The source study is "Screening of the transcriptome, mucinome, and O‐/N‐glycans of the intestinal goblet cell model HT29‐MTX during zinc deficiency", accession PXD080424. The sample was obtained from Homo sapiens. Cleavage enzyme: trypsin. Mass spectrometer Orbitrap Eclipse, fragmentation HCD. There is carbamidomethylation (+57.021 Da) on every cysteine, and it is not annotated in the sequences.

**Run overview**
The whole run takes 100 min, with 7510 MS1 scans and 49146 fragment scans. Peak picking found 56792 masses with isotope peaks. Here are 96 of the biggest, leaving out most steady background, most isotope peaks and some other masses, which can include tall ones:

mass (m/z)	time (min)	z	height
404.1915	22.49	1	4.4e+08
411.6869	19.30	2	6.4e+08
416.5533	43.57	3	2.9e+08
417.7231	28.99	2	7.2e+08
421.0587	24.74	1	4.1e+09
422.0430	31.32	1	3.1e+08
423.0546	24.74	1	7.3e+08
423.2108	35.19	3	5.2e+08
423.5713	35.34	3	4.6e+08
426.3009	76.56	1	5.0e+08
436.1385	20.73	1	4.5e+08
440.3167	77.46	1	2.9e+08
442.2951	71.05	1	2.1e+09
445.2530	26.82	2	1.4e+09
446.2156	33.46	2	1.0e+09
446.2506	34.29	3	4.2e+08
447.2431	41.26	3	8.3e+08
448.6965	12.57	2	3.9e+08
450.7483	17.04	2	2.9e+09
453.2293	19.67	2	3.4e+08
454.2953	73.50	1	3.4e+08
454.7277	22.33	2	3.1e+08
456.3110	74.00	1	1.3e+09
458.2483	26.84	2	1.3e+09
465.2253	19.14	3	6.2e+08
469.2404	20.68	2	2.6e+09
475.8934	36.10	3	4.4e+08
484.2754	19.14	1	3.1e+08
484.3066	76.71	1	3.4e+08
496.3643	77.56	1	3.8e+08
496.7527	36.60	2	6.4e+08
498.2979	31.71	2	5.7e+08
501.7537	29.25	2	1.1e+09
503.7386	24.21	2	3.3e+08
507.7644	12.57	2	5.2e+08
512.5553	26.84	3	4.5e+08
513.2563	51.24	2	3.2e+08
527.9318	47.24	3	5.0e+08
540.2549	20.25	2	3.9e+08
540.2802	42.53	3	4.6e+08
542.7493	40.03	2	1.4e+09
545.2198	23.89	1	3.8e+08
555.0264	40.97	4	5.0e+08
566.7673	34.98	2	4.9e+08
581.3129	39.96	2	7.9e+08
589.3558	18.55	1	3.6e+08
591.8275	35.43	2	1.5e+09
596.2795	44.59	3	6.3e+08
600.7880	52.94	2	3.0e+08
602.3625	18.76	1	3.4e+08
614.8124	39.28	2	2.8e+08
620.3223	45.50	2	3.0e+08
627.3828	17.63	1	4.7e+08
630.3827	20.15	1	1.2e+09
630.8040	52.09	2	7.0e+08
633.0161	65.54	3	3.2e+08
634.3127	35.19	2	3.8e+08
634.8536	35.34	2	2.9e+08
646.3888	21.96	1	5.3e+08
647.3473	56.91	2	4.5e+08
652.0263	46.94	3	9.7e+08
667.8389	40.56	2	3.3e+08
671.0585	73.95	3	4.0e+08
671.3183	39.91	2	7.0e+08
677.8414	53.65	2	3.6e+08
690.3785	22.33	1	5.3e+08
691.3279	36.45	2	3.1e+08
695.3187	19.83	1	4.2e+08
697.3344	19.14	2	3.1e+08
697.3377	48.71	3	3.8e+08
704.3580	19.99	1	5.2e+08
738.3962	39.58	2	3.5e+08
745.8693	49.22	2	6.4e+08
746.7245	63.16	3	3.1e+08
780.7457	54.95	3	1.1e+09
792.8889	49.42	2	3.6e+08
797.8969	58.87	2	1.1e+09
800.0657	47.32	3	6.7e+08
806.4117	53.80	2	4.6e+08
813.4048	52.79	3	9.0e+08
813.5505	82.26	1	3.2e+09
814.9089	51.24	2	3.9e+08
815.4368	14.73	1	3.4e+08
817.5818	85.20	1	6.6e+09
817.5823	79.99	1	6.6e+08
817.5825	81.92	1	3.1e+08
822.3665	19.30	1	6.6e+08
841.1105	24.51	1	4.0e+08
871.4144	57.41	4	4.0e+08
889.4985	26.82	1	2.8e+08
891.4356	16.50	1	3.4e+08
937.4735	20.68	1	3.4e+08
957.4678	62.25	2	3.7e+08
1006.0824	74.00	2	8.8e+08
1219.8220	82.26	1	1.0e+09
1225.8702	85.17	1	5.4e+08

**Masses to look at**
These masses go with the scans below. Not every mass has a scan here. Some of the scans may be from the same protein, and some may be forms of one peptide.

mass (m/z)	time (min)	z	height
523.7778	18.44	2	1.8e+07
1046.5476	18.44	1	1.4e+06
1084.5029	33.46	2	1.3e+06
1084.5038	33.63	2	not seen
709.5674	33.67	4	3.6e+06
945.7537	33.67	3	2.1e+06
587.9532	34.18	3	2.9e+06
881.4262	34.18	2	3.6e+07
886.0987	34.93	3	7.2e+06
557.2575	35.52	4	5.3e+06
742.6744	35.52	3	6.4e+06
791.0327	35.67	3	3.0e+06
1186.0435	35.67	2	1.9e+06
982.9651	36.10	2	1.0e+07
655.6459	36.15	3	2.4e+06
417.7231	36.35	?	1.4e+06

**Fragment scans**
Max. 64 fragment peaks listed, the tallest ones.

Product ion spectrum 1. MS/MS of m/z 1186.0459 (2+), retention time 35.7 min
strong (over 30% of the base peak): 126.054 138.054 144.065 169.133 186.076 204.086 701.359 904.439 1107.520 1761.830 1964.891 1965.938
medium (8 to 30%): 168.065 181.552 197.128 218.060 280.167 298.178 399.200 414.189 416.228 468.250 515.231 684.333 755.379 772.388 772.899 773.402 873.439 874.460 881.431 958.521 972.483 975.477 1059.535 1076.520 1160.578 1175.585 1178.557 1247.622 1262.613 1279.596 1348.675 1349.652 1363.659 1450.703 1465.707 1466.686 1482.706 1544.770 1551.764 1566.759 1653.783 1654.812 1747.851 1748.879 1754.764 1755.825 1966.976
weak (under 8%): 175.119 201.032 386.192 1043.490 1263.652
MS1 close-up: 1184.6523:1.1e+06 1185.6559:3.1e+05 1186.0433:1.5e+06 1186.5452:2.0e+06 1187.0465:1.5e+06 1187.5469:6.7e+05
Potential peptides:
* GCPVTSTSVTAPSTPSGR with O-linked sugar of composition HexNAc3 (+609.238 Da) (unlocalised) (confidence 0.90)
Annotated peaks:
175.119	y(1)+
416.228	y(4)+
701.359	y(7)+
772.388	y(8)+
873.439	y(9)+
1059.535	y(11)+
1160.578	y(12)+
1247.622	y(13)+
1348.675	y(14)+
1544.770	y(16)+
772.899	y(16)++
218.060	b(2)+
515.231	b(5)+
399.200	y(4)-NH3+
684.333	y(7)-NH3+
755.379	y(8)-NH3+
1043.490	b(11)-H2O+
138.054	HexNAc fragment
144.065	HexNAc fragment
168.065	HexNAc-2H2O
186.076	HexNAc-H2O
204.086	HexNAc
881.431	Y0++
1761.830	Y0+
1964.891	Y1+
169.133	internal PV-CO
197.128	internal PV
280.167	internal PVT-H2O
298.178	internal PVT
773.402	y(16)++ isotope

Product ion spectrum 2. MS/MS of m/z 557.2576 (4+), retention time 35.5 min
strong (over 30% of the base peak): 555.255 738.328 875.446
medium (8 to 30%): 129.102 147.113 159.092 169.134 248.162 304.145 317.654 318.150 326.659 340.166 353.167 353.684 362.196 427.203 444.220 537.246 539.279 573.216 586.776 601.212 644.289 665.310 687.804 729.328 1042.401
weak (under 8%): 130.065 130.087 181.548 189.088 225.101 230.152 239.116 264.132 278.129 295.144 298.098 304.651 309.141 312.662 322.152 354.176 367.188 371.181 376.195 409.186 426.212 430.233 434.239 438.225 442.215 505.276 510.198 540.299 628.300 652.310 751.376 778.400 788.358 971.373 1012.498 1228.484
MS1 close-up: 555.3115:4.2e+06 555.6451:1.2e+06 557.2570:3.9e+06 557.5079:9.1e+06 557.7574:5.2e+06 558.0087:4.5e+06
Potential peptides:
* TTHSQPVTSDCHPLCAWTK (confidence 0.99)
Annotated peaks:
147.113	y(1)+
248.162	y(2)+
434.239	y(3)+
505.276	y(4)+
665.310	y(5)+
778.400	y(6)+
875.446	y(7)+
438.225	y(7)++
1012.498	y(8)+
586.776	y(9)++
644.289	y(10)++
687.804	y(11)++
738.328	y(12)++
340.166	b(3)+
427.203	b(4)+
555.255	b(5)+
278.129	b(5)++
652.310	b(6)+
326.659	b(6)++
751.376	b(7)+
376.195	b(7)++
129.102	y(1)-H2O+
130.087	y(1)-NH3+
230.152	y(2)-H2O+
729.328	y(12)-H2O++
322.152	b(3)-H2O+
409.186	b(4)-H2O+
537.246	b(5)-H2O+
317.654	b(6)-H2O++
318.150	b(6)-NH3++
367.188	b(7)-H2O++
189.088	internal TS
225.101	internal HS
239.116	internal TH
298.098	internal CH
442.215	internal PLCA
159.092	immonium W

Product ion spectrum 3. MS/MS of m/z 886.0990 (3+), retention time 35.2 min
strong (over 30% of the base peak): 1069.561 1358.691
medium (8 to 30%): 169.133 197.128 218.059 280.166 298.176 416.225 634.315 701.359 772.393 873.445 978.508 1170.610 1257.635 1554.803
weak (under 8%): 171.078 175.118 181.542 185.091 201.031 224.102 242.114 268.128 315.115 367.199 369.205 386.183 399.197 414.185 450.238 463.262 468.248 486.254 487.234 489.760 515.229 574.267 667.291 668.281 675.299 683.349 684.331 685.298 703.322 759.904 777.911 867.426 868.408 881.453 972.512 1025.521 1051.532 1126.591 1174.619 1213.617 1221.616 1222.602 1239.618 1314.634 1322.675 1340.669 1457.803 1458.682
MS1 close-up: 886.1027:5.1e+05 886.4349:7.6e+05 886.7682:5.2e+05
Potential peptides:
* TSAATSSTTSGSGTTPSPVPTTSTASVSK (confidence 0.60)
* other (confidence 0.40)
Annotated peaks:
881.453	y(9)+
978.508	y(10)+
489.760	y(10)++
1174.619	y(12)+
1358.691	y(14)+
772.393	y(16)-NH3++
171.078	b(2)-H2O+
242.114	b(3)-H2O+
Likely co-fragmented peptide: GCPVTSTPVTAPSTPSGR (2+), giving y(1)+ 175.118, b(2)+ 218.059, y(4)+ 416.225, b(5)+ 515.229, y(7)+ 701.359, y(10)+ 972.512, y(11)+ 1069.561, y(12)+ 1170.610, y(13)+ 1257.635, y(16)+ 1554.803

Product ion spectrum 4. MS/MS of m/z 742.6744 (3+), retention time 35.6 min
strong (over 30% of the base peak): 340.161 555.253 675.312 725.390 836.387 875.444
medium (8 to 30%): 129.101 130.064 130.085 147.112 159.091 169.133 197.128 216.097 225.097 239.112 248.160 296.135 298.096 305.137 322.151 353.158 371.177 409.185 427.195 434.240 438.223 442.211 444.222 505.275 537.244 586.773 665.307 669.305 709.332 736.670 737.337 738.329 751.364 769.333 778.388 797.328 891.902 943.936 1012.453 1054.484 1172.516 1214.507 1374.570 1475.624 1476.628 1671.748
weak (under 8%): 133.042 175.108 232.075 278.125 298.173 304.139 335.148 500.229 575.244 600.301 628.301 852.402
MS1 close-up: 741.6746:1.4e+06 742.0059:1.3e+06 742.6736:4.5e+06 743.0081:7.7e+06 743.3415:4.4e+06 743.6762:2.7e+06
Same neutral mass as scan 2, in a different charge state and at about the same time. Shared peaks include scan 2's y(3)+, y(4)+, y(5)+, y(6)+, y(7)+, y(7)++, y(9)++ and y(12)++.
Potential peptides:
* TTHSQPVTSDCHPLCAWTK (confidence 0.99)
Annotated peaks:
147.112	y(1)+
248.160	y(2)+
434.240	y(3)+
505.275	y(4)+
665.307	y(5)+
778.388	y(6)+
875.444	y(7)+
438.223	y(7)++
1172.516	y(9)+
586.773	y(9)++
1374.570	y(11)+
1475.624	y(12)+
738.329	y(12)++
1671.748	y(14)+
836.387	y(14)++
943.936	y(16)++
1012.453	y(17)++
675.312	y(17)+++
340.161	b(3)+
427.195	b(4)+
555.253	b(5)+
278.125	b(5)++
751.364	b(7)+
1054.484	b(10)+
1214.507	b(11)+
129.101	y(1)-H2O+
130.085	y(1)-NH3+
891.902	y(15)-NH3++
322.151	b(3)-H2O+
409.185	b(4)-H2O+
537.244	b(5)-H2O+
175.108	a(2)+
736.670	precursor-H2O+++
169.133	internal PV-CO
197.128	internal PV
216.097	internal SQ
225.097	internal HS
232.075	internal CA
239.112	internal TH
298.096	internal CH
298.173	internal PVT
335.148	internal HSQ-H2O
353.158	internal HSQ
442.211	internal PLCA
133.042	immonium C(cam)
159.091	immonium W
1476.628	y(12)+ isotope

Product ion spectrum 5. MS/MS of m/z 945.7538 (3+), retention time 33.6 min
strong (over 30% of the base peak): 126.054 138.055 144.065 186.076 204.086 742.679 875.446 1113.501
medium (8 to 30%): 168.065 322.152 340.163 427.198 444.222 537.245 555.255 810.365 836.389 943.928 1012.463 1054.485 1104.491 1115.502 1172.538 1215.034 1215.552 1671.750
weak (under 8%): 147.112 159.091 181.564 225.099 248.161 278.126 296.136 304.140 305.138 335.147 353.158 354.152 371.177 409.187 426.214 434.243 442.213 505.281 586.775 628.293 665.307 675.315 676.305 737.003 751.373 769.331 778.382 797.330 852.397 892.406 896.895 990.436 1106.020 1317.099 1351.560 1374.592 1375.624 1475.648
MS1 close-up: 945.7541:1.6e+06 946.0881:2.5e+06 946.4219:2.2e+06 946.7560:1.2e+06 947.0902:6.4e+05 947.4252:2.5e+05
Potential peptides:
* TTHSQPVTSDCHPLCAWTK, carrying O-linked sugar of composition HexNAc3 (+609.238 Da) at an undetermined site (confidence 0.90)
Annotated peaks:
147.112	y(1)+
248.161	y(2)+
434.243	y(3)+
505.281	y(4)+
665.307	y(5)+
778.382	y(6)+
875.446	y(7)+
1172.538	y(9)+
586.775	y(9)++
1374.592	y(11)+
1475.648	y(12)+
1671.750	y(14)+
836.389	y(14)++
943.928	y(16)++
1012.463	y(17)++
675.315	y(17)+++
340.163	b(3)+
427.198	b(4)+
555.255	b(5)+
278.126	b(5)++
751.373	b(7)+
1054.485	b(10)+
1351.560	b(12)+
896.895	b(16)++
322.152	b(3)-H2O+
409.187	b(4)-H2O+
537.245	b(5)-H2O+
138.055	HexNAc fragment
144.065	HexNAc fragment
168.065	HexNAc-2H2O
186.076	HexNAc-H2O
204.086	HexNAc
742.679	Y0+++
810.365	Y1+++
1113.501	Y0++
1215.034	Y1++
225.099	internal HS
335.147	internal HSQ-H2O
353.158	internal HSQ
371.177	internal PLC
442.213	internal PLCA
628.293	internal PLCAW
159.091	immonium W

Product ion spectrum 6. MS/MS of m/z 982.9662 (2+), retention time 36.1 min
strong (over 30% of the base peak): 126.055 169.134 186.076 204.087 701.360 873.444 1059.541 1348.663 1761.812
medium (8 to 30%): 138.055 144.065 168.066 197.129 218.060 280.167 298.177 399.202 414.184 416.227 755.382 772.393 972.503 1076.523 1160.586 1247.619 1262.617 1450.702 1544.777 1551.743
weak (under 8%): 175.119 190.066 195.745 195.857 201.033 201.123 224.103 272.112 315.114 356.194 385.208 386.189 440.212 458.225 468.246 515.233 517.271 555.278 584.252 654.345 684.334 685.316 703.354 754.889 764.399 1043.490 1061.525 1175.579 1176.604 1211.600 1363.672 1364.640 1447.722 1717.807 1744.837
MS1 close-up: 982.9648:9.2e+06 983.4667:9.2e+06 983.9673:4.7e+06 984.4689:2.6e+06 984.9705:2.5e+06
Potential peptides:
* GCPVTSTSVTAPSTPSGR with O-linked sugar of composition HexNAc1 (+203.079 Da); the site is not settled (confidence 0.90)
Annotated peaks:
175.119	y(1)+
416.227	y(4)+
517.271	y(5)+
701.360	y(7)+
772.393	y(8)+
873.444	y(9)+
972.503	y(10)+
1059.541	y(11)+
1160.586	y(12)+
1247.619	y(13)+
1348.663	y(14)+
1447.722	y(15)+
1544.777	y(16)+
218.060	b(2)+
315.114	b(3)+
414.184	b(4)+
515.233	b(5)+
399.202	y(4)-NH3+
684.334	y(7)-NH3+
755.382	y(8)-NH3+
764.399	y(16)-NH3++
584.252	b(6)-H2O+
1043.490	b(11)-H2O+
190.066	a(2)+
138.055	HexNAc fragment
144.065	HexNAc fragment
168.066	HexNAc-2H2O
186.076	HexNAc-H2O
204.087	HexNAc
1761.812	Y0+
169.134	internal PV-CO
197.129	internal PV
201.123	internal VT
280.167	internal PVT-H2O
298.177	internal PVT
385.208	internal PVTS

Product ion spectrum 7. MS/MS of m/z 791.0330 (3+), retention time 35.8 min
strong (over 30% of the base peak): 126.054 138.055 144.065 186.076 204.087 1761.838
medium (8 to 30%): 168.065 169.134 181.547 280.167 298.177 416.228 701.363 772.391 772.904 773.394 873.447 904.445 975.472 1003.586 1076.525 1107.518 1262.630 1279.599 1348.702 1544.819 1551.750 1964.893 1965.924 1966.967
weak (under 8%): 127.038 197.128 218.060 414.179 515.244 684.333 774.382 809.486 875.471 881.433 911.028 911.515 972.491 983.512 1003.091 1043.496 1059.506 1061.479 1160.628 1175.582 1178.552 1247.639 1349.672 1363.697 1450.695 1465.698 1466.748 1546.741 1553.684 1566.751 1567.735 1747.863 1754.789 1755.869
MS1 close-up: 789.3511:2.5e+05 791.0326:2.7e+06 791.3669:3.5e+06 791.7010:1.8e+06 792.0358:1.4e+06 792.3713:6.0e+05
Potential peptides:
* GCPVTSTSVTAPSTPSGR and O-linked sugar of composition HexNAc3 (+609.238 Da), position not fixed by the fragments (confidence 0.90)
Annotated peaks:
416.228	y(4)+
701.363	y(7)+
772.391	y(8)+
873.447	y(9)+
1247.639	y(13)+
1544.819	y(16)+
772.904	y(16)++
218.060	b(2)+
414.179	b(4)+
1061.479	b(11)+
684.333	y(7)-NH3+
1043.496	b(11)-H2O+
138.055	HexNAc fragment
144.065	HexNAc fragment
168.065	HexNAc-2H2O
186.076	HexNAc-H2O
204.087	HexNAc
881.433	Y0++
1761.838	Y0+
1964.893	Y1+
169.134	internal PV-CO
197.128	internal PV
280.167	internal PVT-H2O
298.177	internal PVT

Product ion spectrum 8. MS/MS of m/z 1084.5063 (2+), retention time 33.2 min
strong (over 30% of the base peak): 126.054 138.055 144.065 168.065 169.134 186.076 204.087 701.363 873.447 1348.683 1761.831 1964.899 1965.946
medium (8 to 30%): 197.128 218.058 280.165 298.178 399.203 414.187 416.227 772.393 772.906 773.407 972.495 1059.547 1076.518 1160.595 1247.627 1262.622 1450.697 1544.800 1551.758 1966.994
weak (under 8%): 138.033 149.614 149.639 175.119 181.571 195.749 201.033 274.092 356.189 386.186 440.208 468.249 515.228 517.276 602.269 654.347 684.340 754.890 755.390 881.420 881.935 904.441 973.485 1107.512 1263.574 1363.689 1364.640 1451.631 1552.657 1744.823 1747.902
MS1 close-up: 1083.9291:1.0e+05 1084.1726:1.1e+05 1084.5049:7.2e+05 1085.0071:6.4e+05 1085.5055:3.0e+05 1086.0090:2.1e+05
Potential peptides:
* GCPVTSTSVTAPSTPSGR with O-linked sugar of composition HexNAc2 (+406.159 Da) (unlocalised) (confidence 0.90)
Annotated peaks:
175.119	y(1)+
416.227	y(4)+
517.276	y(5)+
701.363	y(7)+
772.393	y(8)+
873.447	y(9)+
972.495	y(10)+
1059.547	y(11)+
1160.595	y(12)+
1247.627	y(13)+
1348.683	y(14)+
1544.800	y(16)+
772.906	y(16)++
218.058	b(2)+
414.187	b(4)+
515.228	b(5)+
602.269	b(6)+
399.203	y(4)-NH3+
684.340	y(7)-NH3+
386.186	a(4)+
138.055	HexNAc fragment
144.065	HexNAc fragment
168.065	HexNAc-2H2O
186.076	HexNAc-H2O
204.087	HexNAc
881.420	Y0++
1761.831	Y0+
1964.899	Y1+
169.134	internal PV-CO
197.128	internal PV
280.165	internal PVT-H2O
298.178	internal PVT
773.407	y(16)++ isotope

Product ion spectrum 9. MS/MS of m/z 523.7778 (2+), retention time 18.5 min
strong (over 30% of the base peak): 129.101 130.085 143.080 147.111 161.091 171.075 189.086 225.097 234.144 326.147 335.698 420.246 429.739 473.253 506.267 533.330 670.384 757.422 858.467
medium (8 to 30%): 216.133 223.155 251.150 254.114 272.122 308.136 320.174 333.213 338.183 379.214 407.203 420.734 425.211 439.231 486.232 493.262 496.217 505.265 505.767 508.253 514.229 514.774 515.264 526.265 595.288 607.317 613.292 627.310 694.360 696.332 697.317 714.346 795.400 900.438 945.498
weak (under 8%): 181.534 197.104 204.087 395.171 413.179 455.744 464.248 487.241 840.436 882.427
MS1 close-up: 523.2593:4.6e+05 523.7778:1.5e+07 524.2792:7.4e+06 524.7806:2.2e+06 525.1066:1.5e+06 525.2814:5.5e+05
Potential peptides:
* TSTSHLSVSK (confidence 0.99)
Annotated peaks:
147.111	y(1)+
234.144	y(2)+
333.213	y(3)+
420.246	y(4)+
533.330	y(5)+
670.384	y(6)+
335.698	y(6)++
757.422	y(7)+
379.214	y(7)++
858.467	y(8)+
429.739	y(8)++
945.498	y(9)+
473.253	y(9)++
189.086	b(2)+
514.229	b(5)+
627.310	b(6)+
714.346	b(7)+
407.203	b(8)++
900.438	b(9)+
129.101	y(1)-H2O+
130.085	y(1)-NH3+
216.133	y(2)-H2O+
420.734	y(8)-H2O++
464.248	y(9)-H2O++
171.075	b(2)-H2O+
272.122	b(3)-H2O+
496.217	b(5)-H2O+
696.332	b(7)-H2O+
795.400	b(8)-H2O+
882.427	b(9)-H2O+
161.091	a(2)+
486.232	a(5)+
514.774	precursor-H2O++
515.264	precursor-NH3++
197.104	internal SH-CO
223.155	internal HL-CO
225.097	internal SH
251.150	internal HL
308.136	internal TSH-H2O
320.174	internal SHL-H2O
326.147	internal TSH
338.183	internal SHL
413.179	internal STSH
425.211	internal SHLS
439.231	internal TSHL

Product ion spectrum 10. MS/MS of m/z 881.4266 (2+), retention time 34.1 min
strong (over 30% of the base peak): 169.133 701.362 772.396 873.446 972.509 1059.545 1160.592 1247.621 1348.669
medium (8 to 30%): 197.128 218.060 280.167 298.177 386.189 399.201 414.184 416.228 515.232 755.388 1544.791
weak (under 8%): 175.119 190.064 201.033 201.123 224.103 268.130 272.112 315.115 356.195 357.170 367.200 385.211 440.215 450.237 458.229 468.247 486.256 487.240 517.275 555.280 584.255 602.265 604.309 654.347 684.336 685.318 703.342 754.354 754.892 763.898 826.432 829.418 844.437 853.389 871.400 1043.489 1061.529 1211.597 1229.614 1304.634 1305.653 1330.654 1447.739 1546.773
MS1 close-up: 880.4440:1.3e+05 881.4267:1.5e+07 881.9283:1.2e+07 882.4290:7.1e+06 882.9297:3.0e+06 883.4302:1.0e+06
Potential peptides:
* GCPVTSTSVTAPSTPSGR (confidence 0.99)
Annotated peaks:
175.119	y(1)+
416.228	y(4)+
517.275	y(5)+
604.309	y(6)+
701.362	y(7)+
772.396	y(8)+
873.446	y(9)+
972.509	y(10)+
1059.545	y(11)+
1160.592	y(12)+
1247.621	y(13)+
1348.669	y(14)+
1447.739	y(15)+
1544.791	y(16)+
218.060	b(2)+
315.115	b(3)+
414.184	b(4)+
515.232	b(5)+
602.265	b(6)+
399.201	y(4)-NH3+
684.336	y(7)-NH3+
1229.614	y(13)-H2O+
1330.654	y(14)-H2O+
763.898	y(16)-H2O++
584.255	b(6)-H2O+
871.400	b(9)-H2O+
1043.489	b(11)-H2O+
190.064	a(2)+
386.189	a(4)+
169.133	internal PV-CO
197.128	internal PV
201.123	internal VT
280.167	internal PVT-H2O
298.177	internal PVT
385.211	internal PVTS
486.256	internal PVTST

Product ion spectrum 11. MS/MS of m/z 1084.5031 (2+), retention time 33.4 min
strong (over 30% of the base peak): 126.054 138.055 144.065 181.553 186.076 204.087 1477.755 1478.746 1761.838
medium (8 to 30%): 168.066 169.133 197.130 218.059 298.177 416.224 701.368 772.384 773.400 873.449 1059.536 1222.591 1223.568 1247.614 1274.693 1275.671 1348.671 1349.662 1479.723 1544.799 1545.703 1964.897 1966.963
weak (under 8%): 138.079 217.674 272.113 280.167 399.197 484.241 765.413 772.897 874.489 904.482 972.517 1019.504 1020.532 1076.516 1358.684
Potential peptides:
* GCPVTSTSVTAPSTPSGR and O-linked sugar of composition HexNAc2 (+406.159 Da), position not fixed by the fragments (confidence 0.90)
Annotated peaks:
416.224	y(4)+
701.368	y(7)+
772.384	y(8)+
873.449	y(9)+
972.517	y(10)+
1059.536	y(11)+
1247.614	y(13)+
1348.671	y(14)+
1544.799	y(16)+
772.897	y(16)++
218.059	b(2)+
399.197	y(4)-NH3+
138.055	HexNAc fragment
144.065	HexNAc fragment
168.066	HexNAc-2H2O
186.076	HexNAc-H2O
204.087	HexNAc
1761.838	Y0+
1964.897	Y1+
169.133	internal PV-CO
197.130	internal PV
280.167	internal PVT-H2O
298.177	internal PVT
773.400	y(16)++ isotope

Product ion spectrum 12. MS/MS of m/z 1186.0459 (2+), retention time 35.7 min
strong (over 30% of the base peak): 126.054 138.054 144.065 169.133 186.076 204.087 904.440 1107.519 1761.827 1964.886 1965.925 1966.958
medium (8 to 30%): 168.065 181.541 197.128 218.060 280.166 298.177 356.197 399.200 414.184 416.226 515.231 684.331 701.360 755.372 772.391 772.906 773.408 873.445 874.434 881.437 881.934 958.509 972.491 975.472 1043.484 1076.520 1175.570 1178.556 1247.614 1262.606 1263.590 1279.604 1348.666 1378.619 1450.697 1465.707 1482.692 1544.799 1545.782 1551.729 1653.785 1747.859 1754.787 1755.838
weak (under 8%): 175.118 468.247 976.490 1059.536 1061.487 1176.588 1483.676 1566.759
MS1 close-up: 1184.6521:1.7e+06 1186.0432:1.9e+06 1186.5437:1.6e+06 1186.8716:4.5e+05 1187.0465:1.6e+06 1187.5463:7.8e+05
Potential peptides:
* GCPVTSTSVTAPSTPSGR plus O-linked sugar of composition HexNAc3 (+609.238 Da), site not determined (confidence 0.90)
Annotated peaks:
175.118	y(1)+
416.226	y(4)+
701.360	y(7)+
772.391	y(8)+
873.445	y(9)+
1059.536	y(11)+
1247.614	y(13)+
1348.666	y(14)+
1544.799	y(16)+
772.906	y(16)++
218.060	b(2)+
414.184	b(4)+
515.231	b(5)+
1061.487	b(11)+
399.200	y(4)-NH3+
684.331	y(7)-NH3+
755.372	y(8)-NH3+
1043.484	b(11)-H2O+
138.054	HexNAc fragment
144.065	HexNAc fragment
168.065	HexNAc-2H2O
186.076	HexNAc-H2O
204.087	HexNAc
881.437	Y0++
1761.827	Y0+
1964.886	Y1+
169.133	internal PV-CO
197.128	internal PV
280.166	internal PVT-H2O
298.177	internal PVT
773.408	y(16)++ isotope
881.934	Y0++ isotope

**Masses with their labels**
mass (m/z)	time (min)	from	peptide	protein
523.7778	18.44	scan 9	TSTSHLSVSK	MUC5AC
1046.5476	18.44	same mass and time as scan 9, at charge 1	TSTSHLSVSK	MUC5AC
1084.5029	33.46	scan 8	GCPVTSTSVTAPSTPSGR and O-linked sugar of composition HexNAc2 (+406.159 Da), position not fixed by the fragments	MUC5AC
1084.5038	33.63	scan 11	GCPVTSTSVTAPSTPSGR with O-linked sugar of composition HexNAc2 (+406.159 Da); the site is not settled	MUC5AC
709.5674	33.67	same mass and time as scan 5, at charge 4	TTHSQPVTSDCHPLCAWTK plus O-linked sugar of composition HexNAc3 (+609.238 Da), site not determined	MUC5AC
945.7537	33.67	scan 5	TTHSQPVTSDCHPLCAWTK with O-linked sugar of composition HexNAc3 (+609.238 Da); the site is not settled	MUC5AC
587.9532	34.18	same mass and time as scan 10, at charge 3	GCPVTSTSVTAPSTPSGR	MUC5AC
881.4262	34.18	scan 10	GCPVTSTSVTAPSTPSGR	MUC5AC
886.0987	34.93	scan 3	TSAATSSTTSGSGTTPSPVPTTSTASVSK (uncertain)	MUC5AC, if the peptide is right
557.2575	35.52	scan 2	TTHSQPVTSDCHPLCAWTK	MUC5AC
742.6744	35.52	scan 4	TTHSQPVTSDCHPLCAWTK	MUC5AC
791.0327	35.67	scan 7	GCPVTSTSVTAPSTPSGR, carrying O-linked sugar of composition HexNAc3 (+609.238 Da) at an undetermined site	MUC5AC
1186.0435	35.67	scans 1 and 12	GCPVTSTSVTAPSTPSGR with O-linked sugar of composition HexNAc3 (+609.238 Da) (unlocalised)	MUC5AC
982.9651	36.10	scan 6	GCPVTSTSVTAPSTPSGR + O-linked sugar of composition HexNAc1 (+203.079 Da) (site open)	MUC5AC
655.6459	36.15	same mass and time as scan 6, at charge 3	GCPVTSTSVTAPSTPSGR and O-linked sugar of composition HexNAc1 (+203.079 Da), position not fixed by the fragments	MUC5AC
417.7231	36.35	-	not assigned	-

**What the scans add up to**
- Scans 1, 2, 4, 5, 6, 7, 8, 9, 10, 11 and 12: 3 peptides of Mucin-5AC (MUC5AC, P98088). These scans cover residues 3623-3640 and 4607-4635 of its 5654 residues. Scan 3 may belong here too.